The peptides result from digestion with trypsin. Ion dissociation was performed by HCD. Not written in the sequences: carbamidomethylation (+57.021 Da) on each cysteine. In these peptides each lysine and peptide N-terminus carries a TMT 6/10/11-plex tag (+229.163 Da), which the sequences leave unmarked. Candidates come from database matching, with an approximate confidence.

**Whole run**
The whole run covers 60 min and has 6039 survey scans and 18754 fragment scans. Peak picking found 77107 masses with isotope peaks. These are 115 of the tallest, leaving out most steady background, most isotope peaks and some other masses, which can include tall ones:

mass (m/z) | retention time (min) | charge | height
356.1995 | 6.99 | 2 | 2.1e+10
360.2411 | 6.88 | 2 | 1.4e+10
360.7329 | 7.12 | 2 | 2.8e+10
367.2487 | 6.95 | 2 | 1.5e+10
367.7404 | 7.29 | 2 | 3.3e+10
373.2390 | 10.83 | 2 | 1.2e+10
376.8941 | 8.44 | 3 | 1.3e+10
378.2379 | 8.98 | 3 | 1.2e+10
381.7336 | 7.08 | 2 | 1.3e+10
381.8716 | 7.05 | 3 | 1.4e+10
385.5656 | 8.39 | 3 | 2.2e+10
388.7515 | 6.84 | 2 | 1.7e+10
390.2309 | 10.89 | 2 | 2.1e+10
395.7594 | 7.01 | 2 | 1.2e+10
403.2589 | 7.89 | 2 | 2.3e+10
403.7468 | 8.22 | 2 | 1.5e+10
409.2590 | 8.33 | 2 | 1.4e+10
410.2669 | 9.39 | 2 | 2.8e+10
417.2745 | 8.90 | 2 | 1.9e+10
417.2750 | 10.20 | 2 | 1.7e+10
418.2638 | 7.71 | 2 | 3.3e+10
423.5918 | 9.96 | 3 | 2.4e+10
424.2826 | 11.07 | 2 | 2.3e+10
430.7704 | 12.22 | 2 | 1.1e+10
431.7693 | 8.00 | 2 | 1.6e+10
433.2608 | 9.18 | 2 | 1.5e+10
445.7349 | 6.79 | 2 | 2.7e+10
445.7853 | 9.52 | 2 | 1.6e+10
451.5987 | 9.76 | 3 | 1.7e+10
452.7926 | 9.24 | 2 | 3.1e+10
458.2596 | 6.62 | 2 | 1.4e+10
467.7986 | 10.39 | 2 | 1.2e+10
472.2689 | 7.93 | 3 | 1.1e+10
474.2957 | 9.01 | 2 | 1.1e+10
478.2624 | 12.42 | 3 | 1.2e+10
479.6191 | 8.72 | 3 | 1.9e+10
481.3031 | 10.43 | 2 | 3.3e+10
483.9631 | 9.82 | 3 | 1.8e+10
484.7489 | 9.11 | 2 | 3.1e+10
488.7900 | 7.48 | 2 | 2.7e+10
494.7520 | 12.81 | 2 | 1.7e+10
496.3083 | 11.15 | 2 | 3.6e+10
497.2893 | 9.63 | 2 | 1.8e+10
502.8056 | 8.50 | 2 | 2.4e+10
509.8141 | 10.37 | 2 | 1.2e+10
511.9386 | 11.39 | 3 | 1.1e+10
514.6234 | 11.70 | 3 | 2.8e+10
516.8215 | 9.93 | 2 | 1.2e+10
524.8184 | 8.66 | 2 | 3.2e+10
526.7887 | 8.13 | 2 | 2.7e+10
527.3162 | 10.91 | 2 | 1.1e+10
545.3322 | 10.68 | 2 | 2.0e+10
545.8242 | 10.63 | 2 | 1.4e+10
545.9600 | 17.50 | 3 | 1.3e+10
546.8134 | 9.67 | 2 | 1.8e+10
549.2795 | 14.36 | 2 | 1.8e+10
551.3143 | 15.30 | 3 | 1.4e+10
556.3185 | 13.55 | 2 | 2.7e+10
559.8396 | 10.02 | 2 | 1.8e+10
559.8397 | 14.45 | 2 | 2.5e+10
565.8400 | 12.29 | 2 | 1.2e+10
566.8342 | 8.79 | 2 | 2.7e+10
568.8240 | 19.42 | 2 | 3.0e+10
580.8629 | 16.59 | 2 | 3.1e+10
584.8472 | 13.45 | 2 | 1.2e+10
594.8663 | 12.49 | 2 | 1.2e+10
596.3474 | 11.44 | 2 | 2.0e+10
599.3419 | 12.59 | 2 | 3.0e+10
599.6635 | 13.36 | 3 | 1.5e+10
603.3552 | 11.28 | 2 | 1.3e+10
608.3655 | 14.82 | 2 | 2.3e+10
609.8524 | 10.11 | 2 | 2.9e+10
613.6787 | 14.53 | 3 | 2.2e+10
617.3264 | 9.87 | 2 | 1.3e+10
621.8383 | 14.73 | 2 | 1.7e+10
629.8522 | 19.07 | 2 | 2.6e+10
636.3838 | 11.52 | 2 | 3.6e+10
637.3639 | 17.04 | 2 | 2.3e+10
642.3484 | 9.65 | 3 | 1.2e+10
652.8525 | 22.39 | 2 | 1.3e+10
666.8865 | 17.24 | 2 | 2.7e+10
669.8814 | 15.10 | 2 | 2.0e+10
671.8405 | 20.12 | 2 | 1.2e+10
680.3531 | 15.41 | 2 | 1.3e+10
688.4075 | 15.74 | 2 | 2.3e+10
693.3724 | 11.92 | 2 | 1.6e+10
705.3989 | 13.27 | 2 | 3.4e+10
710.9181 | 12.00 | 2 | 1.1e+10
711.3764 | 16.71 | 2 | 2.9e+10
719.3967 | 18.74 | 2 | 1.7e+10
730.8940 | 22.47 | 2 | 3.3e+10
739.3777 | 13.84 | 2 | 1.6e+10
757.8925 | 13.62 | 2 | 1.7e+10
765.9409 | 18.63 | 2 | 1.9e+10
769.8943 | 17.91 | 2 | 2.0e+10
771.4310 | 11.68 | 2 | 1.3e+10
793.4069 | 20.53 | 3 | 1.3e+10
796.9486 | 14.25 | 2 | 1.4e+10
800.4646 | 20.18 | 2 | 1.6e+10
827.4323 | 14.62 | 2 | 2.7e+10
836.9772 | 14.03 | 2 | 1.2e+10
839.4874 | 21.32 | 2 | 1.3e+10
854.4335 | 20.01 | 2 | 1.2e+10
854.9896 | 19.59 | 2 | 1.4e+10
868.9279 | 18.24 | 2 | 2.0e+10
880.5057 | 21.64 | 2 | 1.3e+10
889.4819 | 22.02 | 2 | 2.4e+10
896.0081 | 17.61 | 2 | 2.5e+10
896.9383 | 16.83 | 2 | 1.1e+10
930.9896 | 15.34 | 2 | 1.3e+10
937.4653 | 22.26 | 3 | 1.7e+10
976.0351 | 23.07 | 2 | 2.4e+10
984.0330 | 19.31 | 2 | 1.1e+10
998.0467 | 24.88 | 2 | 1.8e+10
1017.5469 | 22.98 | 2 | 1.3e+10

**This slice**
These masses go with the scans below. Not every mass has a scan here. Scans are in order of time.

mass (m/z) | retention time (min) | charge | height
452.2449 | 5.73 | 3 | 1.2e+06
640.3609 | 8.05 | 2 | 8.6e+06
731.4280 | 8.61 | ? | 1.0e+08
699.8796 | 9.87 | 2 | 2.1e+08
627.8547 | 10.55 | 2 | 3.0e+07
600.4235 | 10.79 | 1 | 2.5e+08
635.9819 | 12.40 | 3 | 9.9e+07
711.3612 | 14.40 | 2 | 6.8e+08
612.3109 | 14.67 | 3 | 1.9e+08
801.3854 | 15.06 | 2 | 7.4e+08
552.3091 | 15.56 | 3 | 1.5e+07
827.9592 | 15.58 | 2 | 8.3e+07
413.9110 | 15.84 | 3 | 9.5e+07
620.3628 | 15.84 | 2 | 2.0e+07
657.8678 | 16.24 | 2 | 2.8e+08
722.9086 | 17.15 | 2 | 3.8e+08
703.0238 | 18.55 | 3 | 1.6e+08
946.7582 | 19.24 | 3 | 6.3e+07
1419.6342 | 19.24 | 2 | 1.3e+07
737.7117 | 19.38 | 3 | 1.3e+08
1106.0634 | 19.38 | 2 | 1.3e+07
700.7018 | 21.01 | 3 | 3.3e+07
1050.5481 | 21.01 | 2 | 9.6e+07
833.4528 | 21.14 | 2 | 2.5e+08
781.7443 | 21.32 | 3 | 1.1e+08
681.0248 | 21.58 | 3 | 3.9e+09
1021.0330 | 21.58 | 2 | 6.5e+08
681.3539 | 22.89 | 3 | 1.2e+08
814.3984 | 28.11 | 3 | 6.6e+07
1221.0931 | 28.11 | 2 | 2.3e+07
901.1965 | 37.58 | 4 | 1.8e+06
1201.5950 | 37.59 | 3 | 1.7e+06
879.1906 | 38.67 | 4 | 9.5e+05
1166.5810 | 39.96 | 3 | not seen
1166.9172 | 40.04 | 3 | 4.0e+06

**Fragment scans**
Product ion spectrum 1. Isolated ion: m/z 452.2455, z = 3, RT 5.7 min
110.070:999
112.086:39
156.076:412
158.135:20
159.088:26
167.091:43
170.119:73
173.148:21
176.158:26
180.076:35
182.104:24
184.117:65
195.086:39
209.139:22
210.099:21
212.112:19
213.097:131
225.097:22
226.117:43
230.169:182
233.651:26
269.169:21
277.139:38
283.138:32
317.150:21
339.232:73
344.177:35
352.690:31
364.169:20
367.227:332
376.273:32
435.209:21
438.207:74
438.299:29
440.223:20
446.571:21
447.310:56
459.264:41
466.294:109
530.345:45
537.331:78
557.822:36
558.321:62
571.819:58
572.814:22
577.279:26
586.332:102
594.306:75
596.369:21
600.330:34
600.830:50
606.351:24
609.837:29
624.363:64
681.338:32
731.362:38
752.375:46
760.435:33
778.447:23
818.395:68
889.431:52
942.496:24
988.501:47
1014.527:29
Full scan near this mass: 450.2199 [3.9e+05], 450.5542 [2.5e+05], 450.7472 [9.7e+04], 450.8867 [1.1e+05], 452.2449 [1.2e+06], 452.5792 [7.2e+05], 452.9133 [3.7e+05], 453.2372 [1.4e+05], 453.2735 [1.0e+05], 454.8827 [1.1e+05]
Proposed sequence: HVASHRPQGH
Posterior probability: 99%
Peak identities:
110.070	imm H
112.086	imm R-17
156.076	y1
184.117	b1(2+)
195.086	y2-18
213.097	y2
225.097	int(SH)
226.117	int(PQ)
230.169	whole tag
233.651	b2(2+)
269.169	b3(2+)
283.138	int(PQG)
339.232	a1
367.227	b1
438.207	y4
438.299	a2
446.571	prec-17(3+)
459.264	b6(2+)
466.294	b2
537.331	b3
571.819	b8(2+)
577.279	y5-17
594.306	y5
596.369	a4
600.330	b9(2+)
600.830	b9(2+) iso1
606.351	b4-18
624.363	b4
731.362	y6
818.395	y7
889.431	y8
988.501	y9

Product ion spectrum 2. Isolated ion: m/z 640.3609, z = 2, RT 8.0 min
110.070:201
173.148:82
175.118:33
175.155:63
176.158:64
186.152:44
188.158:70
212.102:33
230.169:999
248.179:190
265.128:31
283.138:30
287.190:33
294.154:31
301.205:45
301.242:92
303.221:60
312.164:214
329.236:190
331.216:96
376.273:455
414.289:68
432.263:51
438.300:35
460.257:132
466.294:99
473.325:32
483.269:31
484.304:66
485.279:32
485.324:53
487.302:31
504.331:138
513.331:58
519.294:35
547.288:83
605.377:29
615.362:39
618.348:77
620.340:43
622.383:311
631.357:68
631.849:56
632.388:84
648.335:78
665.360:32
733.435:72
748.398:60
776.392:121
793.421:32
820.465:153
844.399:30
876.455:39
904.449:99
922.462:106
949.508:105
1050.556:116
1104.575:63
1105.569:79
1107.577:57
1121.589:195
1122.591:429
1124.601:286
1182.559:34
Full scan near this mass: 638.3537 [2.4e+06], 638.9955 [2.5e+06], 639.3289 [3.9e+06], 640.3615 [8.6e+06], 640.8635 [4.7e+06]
Proposed sequence: TESTQQK
Posterior probability: 99%
Peak identities:
230.169	whole tag
303.221	a1
331.216	b1
376.273	y1
432.263	a2
460.257	b2
487.302	y2-17
504.331	y2
519.294	a3
547.288	b3
615.362	y3-17
620.340	a4
631.357	prec-18(2+)
631.849	prec-17(2+)
632.388	y3
648.335	b4
733.435	y4
748.398	a5
776.392	b5
820.465	y5
876.455	a6
904.449	b6
949.508	y6

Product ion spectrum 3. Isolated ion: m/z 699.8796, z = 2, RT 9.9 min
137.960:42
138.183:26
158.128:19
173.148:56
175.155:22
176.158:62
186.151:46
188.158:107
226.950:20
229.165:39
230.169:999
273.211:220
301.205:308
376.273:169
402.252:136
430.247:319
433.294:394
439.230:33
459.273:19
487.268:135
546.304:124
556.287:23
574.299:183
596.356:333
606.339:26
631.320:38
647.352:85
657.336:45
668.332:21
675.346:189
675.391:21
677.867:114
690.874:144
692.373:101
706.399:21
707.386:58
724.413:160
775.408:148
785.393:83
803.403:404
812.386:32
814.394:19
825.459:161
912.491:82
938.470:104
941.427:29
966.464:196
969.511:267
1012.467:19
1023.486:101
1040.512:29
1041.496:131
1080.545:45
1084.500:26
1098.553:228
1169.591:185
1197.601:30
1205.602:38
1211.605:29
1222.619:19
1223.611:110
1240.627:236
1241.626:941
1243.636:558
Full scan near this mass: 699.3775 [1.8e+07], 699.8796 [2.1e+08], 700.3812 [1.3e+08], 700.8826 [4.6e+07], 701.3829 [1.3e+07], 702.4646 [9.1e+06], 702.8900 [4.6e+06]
Proposed sequence: AEGSTQYGK
Posterior probability: 99%
Peak identities:
230.169	whole tag
273.211	a1
301.205	b1
376.273	y1
402.252	a2
430.247	b2
433.294	y2
459.273	a3
487.268	b3
546.304	a4
556.287	b4-18
574.299	b4
596.356	y3
647.352	a5
657.336	b5-18
675.346	b5
690.874	prec-18(2+)
706.399	y4-18
707.386	y4-17
724.413	y4
775.408	a6
785.393	b6-18
803.403	b6
825.459	y5
912.491	y6
938.470	a7
966.464	b7
969.511	y7
1023.486	b8
1080.545	y8-18
1098.553	y8

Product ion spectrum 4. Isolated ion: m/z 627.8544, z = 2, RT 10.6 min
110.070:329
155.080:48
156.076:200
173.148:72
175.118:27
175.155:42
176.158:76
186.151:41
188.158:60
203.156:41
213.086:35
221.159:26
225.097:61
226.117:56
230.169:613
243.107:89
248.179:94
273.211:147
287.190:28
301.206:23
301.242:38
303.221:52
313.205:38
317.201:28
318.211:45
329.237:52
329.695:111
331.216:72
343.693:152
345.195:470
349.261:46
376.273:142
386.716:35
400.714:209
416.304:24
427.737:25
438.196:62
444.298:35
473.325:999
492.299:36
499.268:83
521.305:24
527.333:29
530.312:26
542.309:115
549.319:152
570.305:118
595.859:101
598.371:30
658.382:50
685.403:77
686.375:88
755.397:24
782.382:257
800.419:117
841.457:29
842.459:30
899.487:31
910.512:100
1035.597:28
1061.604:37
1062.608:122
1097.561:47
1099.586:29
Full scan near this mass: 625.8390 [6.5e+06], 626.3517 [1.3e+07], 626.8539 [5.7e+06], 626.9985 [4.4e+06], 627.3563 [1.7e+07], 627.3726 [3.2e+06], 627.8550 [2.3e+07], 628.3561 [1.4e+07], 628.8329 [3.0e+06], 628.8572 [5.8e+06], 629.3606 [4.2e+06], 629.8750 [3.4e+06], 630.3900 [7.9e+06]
Proposed sequence: DPGAPDPK
Posterior probability: 99%
Peak identities:
226.117	int(PGA)
230.169	whole tag
317.201	a1
345.195	b1
376.273	y1
438.196	int(PGAPD)
473.325	y2
499.268	b3
542.309	a4
570.305	b4
685.403	y4
782.382	b6
910.512	y7

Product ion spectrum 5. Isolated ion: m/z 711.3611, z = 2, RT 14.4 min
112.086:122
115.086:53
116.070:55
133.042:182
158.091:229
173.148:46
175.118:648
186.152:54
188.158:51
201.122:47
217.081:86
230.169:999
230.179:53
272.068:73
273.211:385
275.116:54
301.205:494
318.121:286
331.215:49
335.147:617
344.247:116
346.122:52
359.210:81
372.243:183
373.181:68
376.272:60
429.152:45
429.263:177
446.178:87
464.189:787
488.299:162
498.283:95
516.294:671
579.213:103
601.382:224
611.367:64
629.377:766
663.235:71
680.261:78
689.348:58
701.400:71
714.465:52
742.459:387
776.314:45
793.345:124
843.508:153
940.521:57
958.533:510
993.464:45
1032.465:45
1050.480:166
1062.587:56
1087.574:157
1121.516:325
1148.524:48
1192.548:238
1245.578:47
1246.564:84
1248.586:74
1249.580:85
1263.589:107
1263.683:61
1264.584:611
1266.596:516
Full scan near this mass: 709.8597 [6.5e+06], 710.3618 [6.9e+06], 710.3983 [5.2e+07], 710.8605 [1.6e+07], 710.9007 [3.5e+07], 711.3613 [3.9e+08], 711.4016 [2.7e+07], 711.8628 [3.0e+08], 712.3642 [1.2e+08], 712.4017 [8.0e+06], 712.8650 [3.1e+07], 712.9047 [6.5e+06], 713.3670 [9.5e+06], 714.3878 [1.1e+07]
Proposed sequence: AAGSLLTDECR
Posterior probability: 99%
Peak identities:
112.086	imm R-17
133.042	imm C(cam)
158.091	y1-17
175.118	y1
201.122	int(SL)
217.081	int(TD)
230.169	whole tag
273.211	a1
301.205	b1
318.121	y2-17
335.147	y2
344.247	a2
346.122	int(TDE)
372.243	b2
429.263	b3
446.178	y3-18
464.189	y3
488.299	a4
498.283	b4-18
516.294	b4
579.213	y4
601.382	a5
611.367	b5-18
629.377	b5
663.235	y5-17
680.261	y5
714.465	a6
742.459	b6
776.314	y6-17
793.345	y6
843.508	b7
940.521	b8-18
958.533	b8
993.464	y8
1032.465	y9-18
1050.480	y9
1087.574	b9
1121.516	y10

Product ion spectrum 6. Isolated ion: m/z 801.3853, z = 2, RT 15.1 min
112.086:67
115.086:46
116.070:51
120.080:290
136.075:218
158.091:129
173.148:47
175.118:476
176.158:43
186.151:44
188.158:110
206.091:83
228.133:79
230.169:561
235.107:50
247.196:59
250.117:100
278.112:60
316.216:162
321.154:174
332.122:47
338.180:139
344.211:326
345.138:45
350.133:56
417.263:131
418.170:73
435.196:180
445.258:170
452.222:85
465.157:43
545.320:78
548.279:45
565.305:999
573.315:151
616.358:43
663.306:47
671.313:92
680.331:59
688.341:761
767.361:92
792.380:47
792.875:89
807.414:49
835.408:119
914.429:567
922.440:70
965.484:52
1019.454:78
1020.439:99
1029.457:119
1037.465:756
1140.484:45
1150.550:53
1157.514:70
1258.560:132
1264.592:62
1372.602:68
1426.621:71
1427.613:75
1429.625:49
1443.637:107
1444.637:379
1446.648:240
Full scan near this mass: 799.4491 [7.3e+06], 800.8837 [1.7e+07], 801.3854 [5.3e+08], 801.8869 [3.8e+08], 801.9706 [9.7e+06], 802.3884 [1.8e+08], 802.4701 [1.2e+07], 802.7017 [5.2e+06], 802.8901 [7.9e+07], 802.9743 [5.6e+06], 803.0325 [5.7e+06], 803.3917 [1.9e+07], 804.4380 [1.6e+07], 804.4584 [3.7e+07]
Proposed sequence: NTQDFSDINYR
Posterior probability: 99%
Peak identities:
112.086	imm R-17
120.080	imm F
136.075	imm Y
158.091	y1-17
175.118	y1
228.133	int(IN)
230.169	whole tag
235.107	int(FS)
250.117	int(NY-28)
278.112	int(NY)
316.216	a1
321.154	y2-17
332.122	int(DFS-18)
338.180	y2
344.211	b1
345.138	int(TQD)
350.133	int(DFS)
417.263	a2
435.196	y3-17
445.258	b2
452.222	y3
465.157	int(DFSD)
545.320	a3
548.279	y4-17
565.305	y4
573.315	b3
663.306	y5-17
671.313	b4-17
680.331	y5
688.341	b4
767.361	y6
792.380	prec-18(2+)
792.875	prec-17(2+)
807.414	a5
835.408	b5
914.429	y7
922.440	b6
1019.454	b7-18
1020.439	b7-17
1029.457	y8
1037.465	b7
1140.484	y9-17
1150.550	b8
1157.514	y9
1258.560	y10
1264.592	b9

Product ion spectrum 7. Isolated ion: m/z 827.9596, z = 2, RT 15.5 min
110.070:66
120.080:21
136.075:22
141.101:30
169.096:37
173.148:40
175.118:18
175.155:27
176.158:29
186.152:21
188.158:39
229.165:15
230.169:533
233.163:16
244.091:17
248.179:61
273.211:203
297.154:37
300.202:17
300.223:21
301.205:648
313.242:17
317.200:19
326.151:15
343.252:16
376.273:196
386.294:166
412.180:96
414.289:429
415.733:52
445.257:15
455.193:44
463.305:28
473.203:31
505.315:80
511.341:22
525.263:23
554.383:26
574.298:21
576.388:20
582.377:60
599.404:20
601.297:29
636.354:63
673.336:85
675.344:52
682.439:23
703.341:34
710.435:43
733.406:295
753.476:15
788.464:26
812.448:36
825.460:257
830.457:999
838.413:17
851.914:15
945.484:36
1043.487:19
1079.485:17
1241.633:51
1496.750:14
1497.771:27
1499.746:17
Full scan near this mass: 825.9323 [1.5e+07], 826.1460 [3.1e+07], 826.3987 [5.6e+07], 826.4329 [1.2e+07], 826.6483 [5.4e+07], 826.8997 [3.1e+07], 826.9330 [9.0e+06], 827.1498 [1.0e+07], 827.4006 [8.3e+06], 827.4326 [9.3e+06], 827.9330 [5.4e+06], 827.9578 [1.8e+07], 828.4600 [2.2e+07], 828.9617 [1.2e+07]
Proposed sequence: ALPAQDPPMEK
Posterior probability: 99%
Peak identities:
141.101	int(PA-28)
169.096	int(PA)
230.169	whole tag
244.091	int(QD)
273.211	a1
297.154	int(PAQ)
301.205	b1
326.151	int(PPM)
376.273	y1
386.294	a2
412.180	int(PAQD)
414.289	b2
415.733	y5(2+)
455.193	int(PPME)
505.315	y2
511.341	b3
554.383	a4
582.377	b4
636.354	y3
682.439	a5
710.435	b5
733.406	y4
812.448	y5-18
825.460	b6
830.457	y5
945.484	y6
1241.633	y9

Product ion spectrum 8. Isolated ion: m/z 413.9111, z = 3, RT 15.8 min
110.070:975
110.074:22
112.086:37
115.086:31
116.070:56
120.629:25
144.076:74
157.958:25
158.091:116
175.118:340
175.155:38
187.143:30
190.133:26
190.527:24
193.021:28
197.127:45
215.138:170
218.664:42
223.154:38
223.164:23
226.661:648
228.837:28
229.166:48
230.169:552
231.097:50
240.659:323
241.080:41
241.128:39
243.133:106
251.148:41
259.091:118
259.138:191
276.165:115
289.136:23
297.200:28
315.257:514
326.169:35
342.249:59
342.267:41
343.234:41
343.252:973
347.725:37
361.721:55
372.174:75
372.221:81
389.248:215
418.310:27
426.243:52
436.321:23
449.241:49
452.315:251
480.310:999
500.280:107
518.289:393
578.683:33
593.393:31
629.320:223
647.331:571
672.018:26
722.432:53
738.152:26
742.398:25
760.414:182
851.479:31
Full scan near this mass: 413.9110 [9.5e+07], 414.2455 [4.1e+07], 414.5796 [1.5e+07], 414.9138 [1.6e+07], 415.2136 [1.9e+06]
Proposed sequence: IHLEELTR
Posterior probability: 99%
Peak identities:
110.070	imm H
112.086	imm R-17
158.091	y1-17
175.118	y1
187.143	int(LT-28)
197.127	int(LT-18)
215.138	int(LT)
223.154	int(HL-28)
230.169	whole tag
231.097	int(EE-28)
240.659	b2(2+)
241.080	int(EE-18)
243.133	int(LE)
251.148	int(HL)
259.091	int(EE)
259.138	y2-17
276.165	y2
297.200	b3(2+)
315.257	a1
343.252	b1
361.721	b4(2+)
372.174	int(LEE)
372.221	y3-17
389.248	y3
426.243	b5(2+)
449.241	y7(2+)
452.315	a2
480.310	b2
500.280	y4-18
518.289	y4
593.393	b3
629.320	y5-18
647.331	y5
722.432	b4
742.398	y6-18
760.414	y6
851.479	b5

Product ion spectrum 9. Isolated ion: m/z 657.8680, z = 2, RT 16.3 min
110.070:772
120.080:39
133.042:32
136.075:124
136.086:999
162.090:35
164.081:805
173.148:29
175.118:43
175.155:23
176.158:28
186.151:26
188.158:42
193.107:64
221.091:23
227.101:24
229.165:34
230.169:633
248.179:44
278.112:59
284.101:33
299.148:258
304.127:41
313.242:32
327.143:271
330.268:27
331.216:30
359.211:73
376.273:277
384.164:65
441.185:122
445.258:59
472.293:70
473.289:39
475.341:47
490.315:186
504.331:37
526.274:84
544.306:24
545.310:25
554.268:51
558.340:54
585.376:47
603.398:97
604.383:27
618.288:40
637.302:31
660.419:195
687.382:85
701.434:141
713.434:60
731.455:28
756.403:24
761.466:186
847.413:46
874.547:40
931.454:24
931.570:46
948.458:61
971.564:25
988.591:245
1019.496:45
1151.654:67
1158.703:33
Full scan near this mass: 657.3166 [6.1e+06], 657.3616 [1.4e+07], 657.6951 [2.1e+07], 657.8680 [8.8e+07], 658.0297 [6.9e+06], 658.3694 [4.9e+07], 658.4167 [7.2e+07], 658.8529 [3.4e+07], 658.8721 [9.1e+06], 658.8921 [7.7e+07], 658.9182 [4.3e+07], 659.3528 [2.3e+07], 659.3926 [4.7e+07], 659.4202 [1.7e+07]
Proposed sequence: no confident match

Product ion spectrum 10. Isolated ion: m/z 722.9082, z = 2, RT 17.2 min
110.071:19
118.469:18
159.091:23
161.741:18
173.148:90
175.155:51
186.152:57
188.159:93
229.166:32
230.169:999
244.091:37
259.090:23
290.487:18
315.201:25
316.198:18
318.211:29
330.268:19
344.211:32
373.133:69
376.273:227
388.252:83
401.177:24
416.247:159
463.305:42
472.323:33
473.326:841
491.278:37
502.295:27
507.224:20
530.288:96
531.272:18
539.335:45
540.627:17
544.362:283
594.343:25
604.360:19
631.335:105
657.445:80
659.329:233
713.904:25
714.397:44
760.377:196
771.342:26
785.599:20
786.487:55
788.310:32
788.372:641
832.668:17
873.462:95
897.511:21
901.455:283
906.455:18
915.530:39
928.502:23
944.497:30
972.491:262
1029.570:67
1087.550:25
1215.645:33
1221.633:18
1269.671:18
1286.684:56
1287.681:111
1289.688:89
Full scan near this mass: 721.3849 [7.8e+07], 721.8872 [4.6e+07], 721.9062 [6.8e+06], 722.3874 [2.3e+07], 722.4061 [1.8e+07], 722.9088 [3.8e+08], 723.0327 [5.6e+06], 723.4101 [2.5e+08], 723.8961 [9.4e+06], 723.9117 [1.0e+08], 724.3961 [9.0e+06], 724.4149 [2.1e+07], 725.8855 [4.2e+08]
Proposed sequence: WNEEIAPK
Posterior probability: 99%
Peak identities:
159.091	imm W
230.169	whole tag
244.091	int(NE)
259.090	int(EE)
373.133	int(NEE)
376.273	y1
388.252	a1
416.247	b1
473.326	y2
502.295	a2
530.288	b2
544.362	y3
631.335	a3
657.445	y4
659.329	b3
713.904	prec-18(2+)
714.397	prec-17(2+)
760.377	a4
771.342	b4-17
786.487	y5
788.372	b4
873.462	a5
897.511	y6-18
901.455	b5
915.530	y6
944.497	a6
972.491	b6
1029.570	y7

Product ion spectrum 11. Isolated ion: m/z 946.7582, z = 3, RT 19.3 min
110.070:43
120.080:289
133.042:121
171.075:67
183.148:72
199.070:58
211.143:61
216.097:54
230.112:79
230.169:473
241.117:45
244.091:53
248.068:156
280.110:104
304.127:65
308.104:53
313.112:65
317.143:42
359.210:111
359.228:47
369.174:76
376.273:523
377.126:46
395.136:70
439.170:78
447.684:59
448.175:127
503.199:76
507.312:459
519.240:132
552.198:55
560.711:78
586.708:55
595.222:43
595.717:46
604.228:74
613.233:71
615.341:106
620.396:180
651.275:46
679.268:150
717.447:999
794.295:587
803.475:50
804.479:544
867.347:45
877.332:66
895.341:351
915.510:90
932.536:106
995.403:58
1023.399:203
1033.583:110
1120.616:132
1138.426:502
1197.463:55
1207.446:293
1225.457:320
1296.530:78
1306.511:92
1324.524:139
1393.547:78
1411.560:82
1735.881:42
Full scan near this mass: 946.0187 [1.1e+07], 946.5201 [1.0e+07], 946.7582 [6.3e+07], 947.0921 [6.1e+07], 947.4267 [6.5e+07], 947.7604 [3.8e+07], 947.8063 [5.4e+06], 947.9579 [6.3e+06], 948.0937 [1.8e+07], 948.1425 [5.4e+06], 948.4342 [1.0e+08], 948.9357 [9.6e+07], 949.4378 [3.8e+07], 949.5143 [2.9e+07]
Proposed sequence: ECCDTQDSVSCFSTQSPLMK
Posterior probability: 99%
Peak identities:
120.080	imm F
133.042	imm C(cam)
183.148	int(PL-28)
211.143	int(PL)
216.097	int(QS)
230.112	int(TQ)
230.169	whole tag
244.091	int(QD)
248.068	int(SC)
280.110	int(CF-28)
308.104	int(CF)
317.143	int(STQ)
359.210	b1
359.228	y4(2+)
376.273	y1
377.126	int(SCF-18)
395.136	int(SCF)
507.312	y2
519.240	b2
620.396	y3
651.275	a3
679.268	b3
717.447	y4
794.295	b4
804.479	y5
867.347	a5
877.332	b5-18
895.341	b5
915.510	y6-17
932.536	y6
995.403	a6
1023.399	b6
1033.583	y7
1120.616	y8
1138.426	b7
1197.463	a8
1207.446	b8-18
1225.457	b8
1296.530	a9
1306.511	b9-18
1324.524	b9
1393.547	b10-18
1411.560	b10

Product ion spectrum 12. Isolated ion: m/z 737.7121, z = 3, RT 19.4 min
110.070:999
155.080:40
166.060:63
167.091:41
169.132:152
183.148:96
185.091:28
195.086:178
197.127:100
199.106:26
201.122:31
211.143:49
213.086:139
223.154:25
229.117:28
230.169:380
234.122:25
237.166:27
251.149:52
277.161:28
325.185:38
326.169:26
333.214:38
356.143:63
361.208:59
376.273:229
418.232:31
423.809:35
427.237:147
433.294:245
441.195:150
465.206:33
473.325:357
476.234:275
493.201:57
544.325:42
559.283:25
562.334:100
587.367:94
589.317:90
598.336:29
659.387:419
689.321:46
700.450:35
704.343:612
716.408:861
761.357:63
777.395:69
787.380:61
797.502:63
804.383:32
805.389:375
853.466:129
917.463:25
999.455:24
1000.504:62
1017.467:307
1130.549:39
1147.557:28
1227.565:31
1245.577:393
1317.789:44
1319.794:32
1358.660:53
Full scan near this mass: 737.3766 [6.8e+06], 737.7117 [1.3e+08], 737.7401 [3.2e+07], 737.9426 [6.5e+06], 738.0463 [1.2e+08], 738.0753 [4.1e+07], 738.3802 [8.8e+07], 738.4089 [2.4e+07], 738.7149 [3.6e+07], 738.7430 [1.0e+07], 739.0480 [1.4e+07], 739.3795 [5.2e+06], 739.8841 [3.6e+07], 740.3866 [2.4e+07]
Proposed sequence: MDIDTPDIDIHGPEGK
Posterior probability: 99%
Peak identities:
110.070	imm H
155.080	int(GP)
167.091	int(HG-28)
185.091	int(PD-28)
195.086	int(HG)
199.106	int(TP)
201.122	int(DI-28)
213.086	int(PD)
223.154	int(IH-28)
229.117	int(DI)
230.169	whole tag
251.149	int(IH)
326.169	int(PDI)
333.214	a1
361.208	b1
376.273	y1
418.232	y6-18(2+)
427.237	y6(2+)
433.294	y2
441.195	int(PDID)
476.234	b2
544.325	y3-18
562.334	y3
589.317	b3
659.387	y4
704.343	b4
716.408	y5
777.395	a5
787.380	b5-18
805.389	b5
853.466	y6
999.455	b7-18
1017.467	b7
1130.549	b8
1227.565	b9-18
1245.577	b9
1358.660	b10

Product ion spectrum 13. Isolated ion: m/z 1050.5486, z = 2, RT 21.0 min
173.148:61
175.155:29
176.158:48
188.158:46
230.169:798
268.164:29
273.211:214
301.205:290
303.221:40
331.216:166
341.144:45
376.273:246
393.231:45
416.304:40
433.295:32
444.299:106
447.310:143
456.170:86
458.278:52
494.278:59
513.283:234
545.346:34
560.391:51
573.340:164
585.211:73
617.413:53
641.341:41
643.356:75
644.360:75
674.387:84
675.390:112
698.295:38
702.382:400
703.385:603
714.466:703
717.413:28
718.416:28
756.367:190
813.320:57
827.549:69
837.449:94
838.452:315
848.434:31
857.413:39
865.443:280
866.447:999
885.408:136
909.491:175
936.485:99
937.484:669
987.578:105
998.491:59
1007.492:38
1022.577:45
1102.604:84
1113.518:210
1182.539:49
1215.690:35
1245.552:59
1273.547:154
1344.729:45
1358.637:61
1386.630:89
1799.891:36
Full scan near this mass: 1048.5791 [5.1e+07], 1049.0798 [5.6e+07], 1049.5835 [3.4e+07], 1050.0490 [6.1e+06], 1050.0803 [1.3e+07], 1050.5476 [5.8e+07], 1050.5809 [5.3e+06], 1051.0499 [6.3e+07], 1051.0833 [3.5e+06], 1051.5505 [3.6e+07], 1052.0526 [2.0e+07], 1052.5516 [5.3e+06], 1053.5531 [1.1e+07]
Proposed sequence: APDQDEIDCLPGLAK
Posterior probability: 99%
Peak identities:
230.169	whole tag
268.164	int(LPG)
273.211	a1
301.205	b1
341.144	int(PDQ)
376.273	y1
447.310	y2
456.170	int(PDQD)
513.283	b3
560.391	y3
585.211	int(PDQDE)
617.413	y4
641.341	b4
698.295	int(PDQDEI)
714.466	y5
756.367	b5
827.549	y6
857.413	a6
885.408	b6
987.578	y7
998.491	b7
1102.604	y8
1113.518	b8
1215.690	y9
1245.552	a9
1273.547	b9
1344.729	y10
1358.637	a10
1386.630	b10
1799.891	y14

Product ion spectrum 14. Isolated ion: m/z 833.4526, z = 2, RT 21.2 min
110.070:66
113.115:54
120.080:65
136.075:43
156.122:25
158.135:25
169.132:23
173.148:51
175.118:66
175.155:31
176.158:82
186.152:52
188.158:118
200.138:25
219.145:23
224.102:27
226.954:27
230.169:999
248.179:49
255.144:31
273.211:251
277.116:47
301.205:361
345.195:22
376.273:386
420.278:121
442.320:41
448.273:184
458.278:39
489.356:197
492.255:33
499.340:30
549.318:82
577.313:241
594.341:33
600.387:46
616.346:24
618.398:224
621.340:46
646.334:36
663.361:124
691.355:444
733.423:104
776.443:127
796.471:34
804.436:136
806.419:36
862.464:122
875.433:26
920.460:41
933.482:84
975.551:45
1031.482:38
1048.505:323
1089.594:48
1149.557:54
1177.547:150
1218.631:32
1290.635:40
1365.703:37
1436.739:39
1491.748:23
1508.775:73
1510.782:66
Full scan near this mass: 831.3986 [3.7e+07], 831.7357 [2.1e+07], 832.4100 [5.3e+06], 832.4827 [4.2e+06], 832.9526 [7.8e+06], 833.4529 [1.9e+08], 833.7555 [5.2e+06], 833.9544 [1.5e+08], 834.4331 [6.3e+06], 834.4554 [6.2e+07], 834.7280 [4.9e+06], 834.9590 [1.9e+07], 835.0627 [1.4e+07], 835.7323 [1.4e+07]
Proposed sequence: AFENIEDEIK
Posterior probability: 99%
Peak identities:
120.080	imm F
230.169	whole tag
273.211	a1
277.116	int(FE)
301.205	b1
376.273	y1
420.278	a2
448.273	b2
489.356	y2
549.318	a3
577.313	b3
600.387	y3-18
618.398	y3
663.361	a4
691.355	b4
733.423	y4
776.443	a5
804.436	b5
862.464	y5
933.482	b6
975.551	y6
1031.482	b7-17
1048.505	b7
1089.594	y7
1149.557	a8
1177.547	b8
1218.631	y8
1290.635	b9
1365.703	y9

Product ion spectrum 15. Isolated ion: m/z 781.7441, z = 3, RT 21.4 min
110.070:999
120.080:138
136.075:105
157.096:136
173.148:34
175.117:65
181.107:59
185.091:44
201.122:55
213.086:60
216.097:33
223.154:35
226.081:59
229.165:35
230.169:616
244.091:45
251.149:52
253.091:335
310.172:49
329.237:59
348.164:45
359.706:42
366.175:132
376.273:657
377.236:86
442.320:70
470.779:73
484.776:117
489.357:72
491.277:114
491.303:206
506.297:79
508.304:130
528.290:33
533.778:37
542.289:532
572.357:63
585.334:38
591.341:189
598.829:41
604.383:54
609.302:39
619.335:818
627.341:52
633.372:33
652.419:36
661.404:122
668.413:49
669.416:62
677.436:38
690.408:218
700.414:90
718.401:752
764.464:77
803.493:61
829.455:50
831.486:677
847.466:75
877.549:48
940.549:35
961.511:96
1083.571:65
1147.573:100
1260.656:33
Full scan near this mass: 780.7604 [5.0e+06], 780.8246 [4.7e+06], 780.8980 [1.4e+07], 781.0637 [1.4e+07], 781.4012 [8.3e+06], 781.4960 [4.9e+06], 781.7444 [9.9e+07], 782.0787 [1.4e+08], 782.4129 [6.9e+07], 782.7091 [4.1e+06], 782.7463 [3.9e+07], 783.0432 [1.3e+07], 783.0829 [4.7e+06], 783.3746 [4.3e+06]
Proposed sequence: FNQVLHDIGENEGGIDK
Posterior probability: 99%
Peak identities:
110.070	imm H
120.080	imm F
216.097	int(EN-28)
223.154	int(LH-28)
226.081	int(EN-18)
230.169	whole tag
244.091	int(EN)
251.149	int(LH)
253.091	int(HD)
366.175	int(LHD)
376.273	y1
377.236	b1
484.776	b6(2+)
491.277	b2
491.303	y2
533.778	b7-17(2+)
542.289	b7(2+)
591.341	a3
598.829	b8(2+)
604.383	y3
619.335	b3
627.341	b9(2+)
661.404	y4
690.408	a4
700.414	y5-18
718.401	b4
803.493	a5
829.455	y6-18
831.486	b5
847.466	y6
961.511	y7
1083.571	b7
1147.573	y9
1260.656	y10

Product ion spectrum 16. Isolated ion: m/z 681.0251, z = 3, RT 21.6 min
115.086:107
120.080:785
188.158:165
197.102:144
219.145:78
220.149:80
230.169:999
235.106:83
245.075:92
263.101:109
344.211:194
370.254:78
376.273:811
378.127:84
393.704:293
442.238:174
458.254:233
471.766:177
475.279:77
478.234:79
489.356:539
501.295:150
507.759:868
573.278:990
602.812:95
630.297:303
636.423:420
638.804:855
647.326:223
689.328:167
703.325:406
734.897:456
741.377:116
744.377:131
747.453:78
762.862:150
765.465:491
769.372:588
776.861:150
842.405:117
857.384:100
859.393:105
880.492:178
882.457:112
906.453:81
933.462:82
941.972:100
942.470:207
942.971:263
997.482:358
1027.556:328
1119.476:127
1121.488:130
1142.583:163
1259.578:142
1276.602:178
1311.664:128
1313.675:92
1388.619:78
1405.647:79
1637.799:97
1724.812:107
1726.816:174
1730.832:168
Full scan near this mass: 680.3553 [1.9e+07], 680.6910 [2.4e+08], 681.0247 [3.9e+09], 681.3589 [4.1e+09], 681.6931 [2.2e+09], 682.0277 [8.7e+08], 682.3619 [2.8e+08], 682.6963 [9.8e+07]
Proposed sequence: NNDGRIDFDEFLK
Posterior probability: 99%
Peak identities:
120.080	imm F
230.169	whole tag
235.106	int(DF-28)
245.075	int(DE)
263.101	int(DF)
344.211	b1
376.273	y1
378.127	int(DFD)
393.704	b5(2+)
442.238	int(DGRI)
458.254	b2
489.356	y2
507.759	b7(2+)
573.278	b3
630.297	b4
636.423	y3
638.804	b9(2+)
703.325	b10(2+)
734.897	y10(2+)
747.453	y4-18
765.465	y4
769.372	b5-17
776.861	b11(2+)
880.492	y5
882.457	b6-17
997.482	b7-17
1027.556	y6
1142.583	y7
1259.578	b9-17
1276.602	b9
1388.619	b10-17
1405.647	b10

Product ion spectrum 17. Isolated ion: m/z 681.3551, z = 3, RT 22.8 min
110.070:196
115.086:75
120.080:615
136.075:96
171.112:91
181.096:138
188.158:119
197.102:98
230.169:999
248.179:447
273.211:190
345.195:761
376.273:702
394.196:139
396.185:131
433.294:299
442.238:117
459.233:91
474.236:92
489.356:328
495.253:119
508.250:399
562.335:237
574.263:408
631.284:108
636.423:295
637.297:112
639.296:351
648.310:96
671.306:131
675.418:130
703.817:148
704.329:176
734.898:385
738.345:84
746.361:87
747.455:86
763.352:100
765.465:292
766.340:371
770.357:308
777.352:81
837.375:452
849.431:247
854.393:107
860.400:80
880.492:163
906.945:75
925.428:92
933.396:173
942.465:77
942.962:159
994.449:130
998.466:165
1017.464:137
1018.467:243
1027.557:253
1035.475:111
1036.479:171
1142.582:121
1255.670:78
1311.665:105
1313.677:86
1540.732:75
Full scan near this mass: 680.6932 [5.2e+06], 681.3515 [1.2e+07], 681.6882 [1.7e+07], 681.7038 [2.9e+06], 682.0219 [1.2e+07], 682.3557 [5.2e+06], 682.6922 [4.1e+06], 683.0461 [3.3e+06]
Against scan 16, this peptide measures about 0.99 Da heavier. Recurring here: scan 16's y1, y2, y3, y4, y5, y6, y7 and y10(2+). Moved by the same mass, divided by the ion's charge: scan 16's b1 to 345.195, b2 to 459.233, b3 to 574.263, b4 to 631.284, b5(2+) to 394.196.
Proposed sequence: N(+0.98)NDGRIDFDEFLK
Posterior probability: 99%
Peak identities:
120.080	imm F
230.169	whole tag
345.195	b1
376.273	y1
394.196	b5(2+)
442.238	int(DGRI)
459.233	b2
489.356	y2
508.250	b7(2+)
574.263	b3
631.284	b4
636.423	y3
639.296	b9(2+)
703.817	b10(2+)
734.898	y10(2+)
747.455	y4-18
765.465	y4
770.357	b5-17
777.352	b11(2+)
849.431	y12(2+)
880.492	y5
998.466	b7-17
1027.557	y6
1142.582	y7
1255.670	y8

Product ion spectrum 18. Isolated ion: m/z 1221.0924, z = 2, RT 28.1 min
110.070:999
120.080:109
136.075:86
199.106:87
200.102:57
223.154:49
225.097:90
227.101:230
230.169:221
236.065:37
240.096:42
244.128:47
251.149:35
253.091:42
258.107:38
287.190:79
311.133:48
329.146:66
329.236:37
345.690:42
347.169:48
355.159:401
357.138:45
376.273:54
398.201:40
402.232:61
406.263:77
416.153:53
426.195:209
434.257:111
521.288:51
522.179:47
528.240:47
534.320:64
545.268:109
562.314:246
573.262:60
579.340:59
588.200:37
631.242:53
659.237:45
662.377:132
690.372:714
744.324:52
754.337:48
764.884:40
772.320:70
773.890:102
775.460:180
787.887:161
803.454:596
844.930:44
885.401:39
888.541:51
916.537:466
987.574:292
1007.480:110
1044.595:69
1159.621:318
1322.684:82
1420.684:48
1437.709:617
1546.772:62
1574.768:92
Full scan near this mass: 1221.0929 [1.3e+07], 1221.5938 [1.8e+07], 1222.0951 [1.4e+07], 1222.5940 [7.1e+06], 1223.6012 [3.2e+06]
Proposed sequence: GFQQILAGDYDHLPEQAFY
Posterior probability: 99%
Peak identities:
110.070	imm H
120.080	imm F
136.075	imm Y
199.106	int(PE-28)
200.102	int(QA)
223.154	int(HL-28)
225.097	int(DH-28)
227.101	int(PE)
230.169	whole tag
240.096	int(EQ-18)
251.149	int(HL)
253.091	int(DH)
258.107	int(EQ)
287.190	b1
329.146	y2
347.169	int(QAF)
355.159	int(PEQ)
406.263	a2
416.153	int(YDH)
426.195	int(PEQA)
434.257	b2
528.240	y4
534.320	a3
562.314	b3
573.262	int(PEQAF)
662.377	a4
690.372	b4
754.337	y6
775.460	a5
787.887	b12(2+)
803.454	b5
888.541	a6
916.537	b6
987.574	b7
1044.595	b8
1159.621	b9
1322.684	b10
1420.684	b11-17
1437.709	b11
1546.772	a12
1574.768	b12

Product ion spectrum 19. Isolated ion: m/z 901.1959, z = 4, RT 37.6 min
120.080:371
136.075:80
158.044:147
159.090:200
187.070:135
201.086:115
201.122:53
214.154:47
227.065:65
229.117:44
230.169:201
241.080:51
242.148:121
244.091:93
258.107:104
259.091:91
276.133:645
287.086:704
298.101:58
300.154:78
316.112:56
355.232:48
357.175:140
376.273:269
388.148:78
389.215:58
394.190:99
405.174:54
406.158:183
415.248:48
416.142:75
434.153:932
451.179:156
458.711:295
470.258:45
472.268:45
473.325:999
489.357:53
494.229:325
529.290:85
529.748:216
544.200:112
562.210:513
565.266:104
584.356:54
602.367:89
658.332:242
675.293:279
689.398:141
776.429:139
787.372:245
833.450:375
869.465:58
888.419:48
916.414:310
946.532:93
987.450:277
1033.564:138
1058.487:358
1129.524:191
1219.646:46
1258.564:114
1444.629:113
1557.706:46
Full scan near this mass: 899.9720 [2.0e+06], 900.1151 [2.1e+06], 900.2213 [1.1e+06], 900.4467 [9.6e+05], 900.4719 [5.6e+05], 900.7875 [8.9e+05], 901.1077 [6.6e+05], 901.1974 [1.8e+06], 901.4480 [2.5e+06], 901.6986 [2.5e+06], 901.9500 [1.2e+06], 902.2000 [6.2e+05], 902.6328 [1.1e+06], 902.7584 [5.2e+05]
Proposed sequence: GQGGEEEAAAEGELLQDIVGEAWSLGSSEPK
Posterior probability: 99%
Peak identities:
159.090	imm W
230.169	whole tag
244.091	int(GGE)
258.107	int(AEG)
298.101	int(GEE-18)
300.154	int(GEL)
316.112	int(GEE)
355.232	int(LLQ)
357.175	int(LQD)
376.273	y1
415.248	b2
470.258	int(LLQD)
472.268	b3
473.325	y2
529.290	b4
584.356	y3-18
602.367	y3
658.332	b5
689.398	y4
776.429	y5
787.372	b6
833.450	y6
888.419	a7
916.414	b7
946.532	y7
987.450	b8
1033.564	y8
1058.487	b9
1129.524	b10
1219.646	y9
1258.564	b11
1444.629	b13
1557.706	b14

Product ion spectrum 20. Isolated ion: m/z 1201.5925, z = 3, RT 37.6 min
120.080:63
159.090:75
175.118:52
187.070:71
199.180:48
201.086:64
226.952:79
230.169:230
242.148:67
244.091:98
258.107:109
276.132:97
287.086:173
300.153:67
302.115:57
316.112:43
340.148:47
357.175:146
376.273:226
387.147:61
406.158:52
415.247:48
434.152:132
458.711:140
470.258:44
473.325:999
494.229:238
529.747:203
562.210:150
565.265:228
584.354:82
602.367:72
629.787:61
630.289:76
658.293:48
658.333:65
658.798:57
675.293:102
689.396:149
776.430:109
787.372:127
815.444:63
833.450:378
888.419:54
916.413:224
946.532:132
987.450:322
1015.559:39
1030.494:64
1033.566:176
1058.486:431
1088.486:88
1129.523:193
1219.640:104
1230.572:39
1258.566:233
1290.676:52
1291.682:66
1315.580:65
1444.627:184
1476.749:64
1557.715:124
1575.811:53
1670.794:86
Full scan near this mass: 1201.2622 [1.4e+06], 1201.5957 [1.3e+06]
Proposed sequence: GQGGEEEAAAEGELLQDIVGEAWSLGSSEPK isolated at M+1
Posterior probability: 98%
Peak identities:
159.090	imm W
187.070	int(GE)
201.086	int(EA)
230.169	whole tag
242.148	int(LQ)
244.091	int(QD)
258.107	int(AEG)
300.153	int(GEL)
316.112	int(GEE)
357.175	int(LQD)
376.273	y1
387.147	int(AEGE)
415.247	b2
470.258	int(LLQD)
473.325	y2
584.354	y3-18
602.367	y3
658.333	b5
689.396	y4
776.430	y5
787.372	b6
815.444	y6-18
833.450	y6
888.419	a7
916.413	b7
946.532	y7
987.450	b8
1015.559	y8-18
1030.494	a9
1033.566	y8
1058.486	b9
1129.523	b10
1219.640	y9
1230.572	a11
1258.566	b11
1290.676	y10
1291.682	y10 iso1
1315.580	b12
1444.627	b13
1476.749	y12
1557.715	b14
1575.811	y13
1670.794	b15

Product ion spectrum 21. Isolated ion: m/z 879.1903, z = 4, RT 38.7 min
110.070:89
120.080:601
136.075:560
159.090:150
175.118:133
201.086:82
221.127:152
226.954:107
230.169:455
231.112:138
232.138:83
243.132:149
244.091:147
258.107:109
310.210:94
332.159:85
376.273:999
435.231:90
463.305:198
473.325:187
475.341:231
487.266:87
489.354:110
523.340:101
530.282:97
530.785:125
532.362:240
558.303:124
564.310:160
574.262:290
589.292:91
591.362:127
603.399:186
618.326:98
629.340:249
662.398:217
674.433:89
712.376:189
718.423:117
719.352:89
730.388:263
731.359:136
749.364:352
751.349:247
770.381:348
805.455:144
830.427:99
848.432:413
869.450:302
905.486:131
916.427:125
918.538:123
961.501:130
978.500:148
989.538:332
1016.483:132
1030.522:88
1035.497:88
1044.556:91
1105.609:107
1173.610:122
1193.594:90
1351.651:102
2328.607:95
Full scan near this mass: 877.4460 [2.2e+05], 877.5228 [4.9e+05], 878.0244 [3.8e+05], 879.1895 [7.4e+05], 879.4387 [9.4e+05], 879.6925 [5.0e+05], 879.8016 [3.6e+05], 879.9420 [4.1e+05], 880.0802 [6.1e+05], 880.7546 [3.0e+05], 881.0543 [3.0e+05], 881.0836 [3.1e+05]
Proposed sequence: DDNPVVM(+15.99)LENELMYGVAFELPTEAQSK
Posterior probability: 90%
Peak identities:
120.080	imm F
136.075	imm Y
230.169	whole tag
376.273	y1
463.305	y2
574.262	b3
591.362	y3
662.398	y4
770.381	b5
869.450	b6
989.538	y7
1016.483	b7
Apparently also in the isolation window: AGEAATFTVDCSEAGEAELTIEILSDAGVK (4+), giving y2 475.341, b3 487.266, y3 532.362, b4 558.303, y4 603.399, b5 629.340, y5 718.423, b6 730.388, y6 805.455, y7 918.538, b8 978.500

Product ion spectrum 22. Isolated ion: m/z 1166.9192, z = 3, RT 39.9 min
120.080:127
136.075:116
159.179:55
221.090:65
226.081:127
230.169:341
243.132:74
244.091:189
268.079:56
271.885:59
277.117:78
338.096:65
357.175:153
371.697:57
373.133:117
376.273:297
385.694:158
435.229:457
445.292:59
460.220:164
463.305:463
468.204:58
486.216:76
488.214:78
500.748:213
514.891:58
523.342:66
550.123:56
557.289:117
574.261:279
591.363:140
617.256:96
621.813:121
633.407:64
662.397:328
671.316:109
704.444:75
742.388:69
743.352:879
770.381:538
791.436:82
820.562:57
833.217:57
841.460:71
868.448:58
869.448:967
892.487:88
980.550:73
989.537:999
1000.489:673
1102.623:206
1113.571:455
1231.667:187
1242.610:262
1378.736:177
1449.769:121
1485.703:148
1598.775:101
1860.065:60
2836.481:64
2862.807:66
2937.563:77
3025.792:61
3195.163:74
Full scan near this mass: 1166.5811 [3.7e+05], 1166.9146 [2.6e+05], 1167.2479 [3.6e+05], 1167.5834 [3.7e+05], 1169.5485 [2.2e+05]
Proposed sequence: DDNPVVMLENELMYGVAFELPTEAQSK isolated at M+1
Posterior probability: 99%
Peak identities:
120.080	imm F
136.075	imm Y
221.090	int(YG)
226.081	int(EN-18)
230.169	whole tag
243.132	int(LE)
244.091	int(EN)
277.117	int(FE)
357.175	int(LEN)
373.133	int(ENE)
376.273	y1
445.292	y2-18
460.220	b2
463.305	y2
486.216	int(LENE)
488.214	int(MLEN)
574.261	b3
591.363	y3
662.397	y4
671.316	b4
742.388	a5
770.381	b5
791.436	y5
841.460	a6
869.448	b6
892.487	y6
989.537	y7
1000.489	b7
1102.623	y8
1113.571	b8
1231.667	y9
1242.610	b9
1378.736	y10
1449.769	y11
1485.703	b11
1598.775	b12

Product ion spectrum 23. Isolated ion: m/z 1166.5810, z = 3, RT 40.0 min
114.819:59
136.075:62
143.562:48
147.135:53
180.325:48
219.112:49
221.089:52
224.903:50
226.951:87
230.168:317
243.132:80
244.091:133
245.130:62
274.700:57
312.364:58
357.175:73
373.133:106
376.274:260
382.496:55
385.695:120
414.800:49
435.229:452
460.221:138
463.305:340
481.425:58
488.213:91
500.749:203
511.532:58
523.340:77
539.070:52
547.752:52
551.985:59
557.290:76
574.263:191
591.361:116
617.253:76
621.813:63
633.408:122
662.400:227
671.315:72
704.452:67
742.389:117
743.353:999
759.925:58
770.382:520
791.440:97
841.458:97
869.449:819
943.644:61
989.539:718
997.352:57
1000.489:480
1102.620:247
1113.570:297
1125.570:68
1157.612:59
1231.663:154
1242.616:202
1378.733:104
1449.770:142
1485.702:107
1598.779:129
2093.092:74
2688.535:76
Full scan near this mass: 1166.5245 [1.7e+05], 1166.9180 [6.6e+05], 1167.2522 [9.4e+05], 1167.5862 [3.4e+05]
Against scan 21, this peptide measures about 16.01 Da lighter. Shared peaks include that scan's b3, b5, b6, y1, y2, y3, y4 and y7. Shifted by that mass: scan 21's b7 to 1000.489.
Proposed sequence: DDNPVVMLENELMYGVAFELPTEAQSK
Posterior probability: 99%
Peak identities:
136.075	imm Y
219.112	int(AF)
221.089	int(YG)
230.168	whole tag
243.132	int(LE)
244.091	int(EN)
245.130	int(ML)
357.175	int(LEN)
373.133	int(ENE)
376.274	y1
460.221	b2
463.305	y2
488.213	int(MLEN)
574.263	b3
591.361	y3
662.400	y4
671.315	b4
742.389	a5
770.382	b5
791.440	y5
841.458	a6
869.449	b6
989.539	y7
1000.489	b7
1102.620	y8
1113.570	b8
1231.663	y9
1242.616	b9
1378.733	y10
1449.770	y11
1485.702	b11
1598.779	b12

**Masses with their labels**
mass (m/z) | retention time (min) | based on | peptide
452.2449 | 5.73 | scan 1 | HVASHRPQGH
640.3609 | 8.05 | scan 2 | TESTQQK
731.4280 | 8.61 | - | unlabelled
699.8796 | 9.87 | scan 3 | AEGSTQYGK
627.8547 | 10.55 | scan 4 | DPGAPDPK
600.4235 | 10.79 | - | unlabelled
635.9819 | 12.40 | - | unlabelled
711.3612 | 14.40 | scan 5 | AAGSLLTDECR
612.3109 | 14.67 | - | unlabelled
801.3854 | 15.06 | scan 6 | NTQDFSDINYR
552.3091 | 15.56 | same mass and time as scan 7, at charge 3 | ALPAQDPPMEK
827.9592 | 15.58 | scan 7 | ALPAQDPPMEK
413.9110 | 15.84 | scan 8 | IHLEELTR
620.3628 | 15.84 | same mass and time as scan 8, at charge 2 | IHLEELTR
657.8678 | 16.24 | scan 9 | unlabelled
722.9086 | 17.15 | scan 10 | WNEEIAPK
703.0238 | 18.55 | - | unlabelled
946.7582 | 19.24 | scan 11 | ECCDTQDSVSCFSTQSPLMK
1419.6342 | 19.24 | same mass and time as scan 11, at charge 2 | ECCDTQDSVSCFSTQSPLMK
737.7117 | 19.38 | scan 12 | MDIDTPDIDIHGPEGK
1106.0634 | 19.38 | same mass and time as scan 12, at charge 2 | MDIDTPDIDIHGPEGK
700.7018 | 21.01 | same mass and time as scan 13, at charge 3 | APDQDEIDCLPGLAK
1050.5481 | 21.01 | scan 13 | APDQDEIDCLPGLAK
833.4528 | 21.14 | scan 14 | AFENIEDEIK
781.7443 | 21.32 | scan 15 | FNQVLHDIGENEGGIDK
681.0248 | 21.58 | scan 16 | NNDGRIDFDEFLK
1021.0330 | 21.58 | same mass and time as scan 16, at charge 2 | NNDGRIDFDEFLK
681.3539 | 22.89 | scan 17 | N(+0.98)NDGRIDFDEFLK
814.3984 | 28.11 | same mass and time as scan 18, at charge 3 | GFQQILAGDYDHLPEQAFY
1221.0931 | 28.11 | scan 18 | GFQQILAGDYDHLPEQAFY
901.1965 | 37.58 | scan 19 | GQGGEEEAAAEGELLQDIVGEAWSLGSSEPK
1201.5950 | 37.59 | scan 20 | GQGGEEEAAAEGELLQDIVGEAWSLGSSEPK isolated at M+1
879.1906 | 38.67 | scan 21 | DDNPVVM(+15.99)LENELMYGVAFELPTEAQSK
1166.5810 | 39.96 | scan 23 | DDNPVVMLENELMYGVAFELPTEAQSK
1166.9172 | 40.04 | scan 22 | DDNPVVMLENELMYGVAFELPTEAQSK isolated at M+1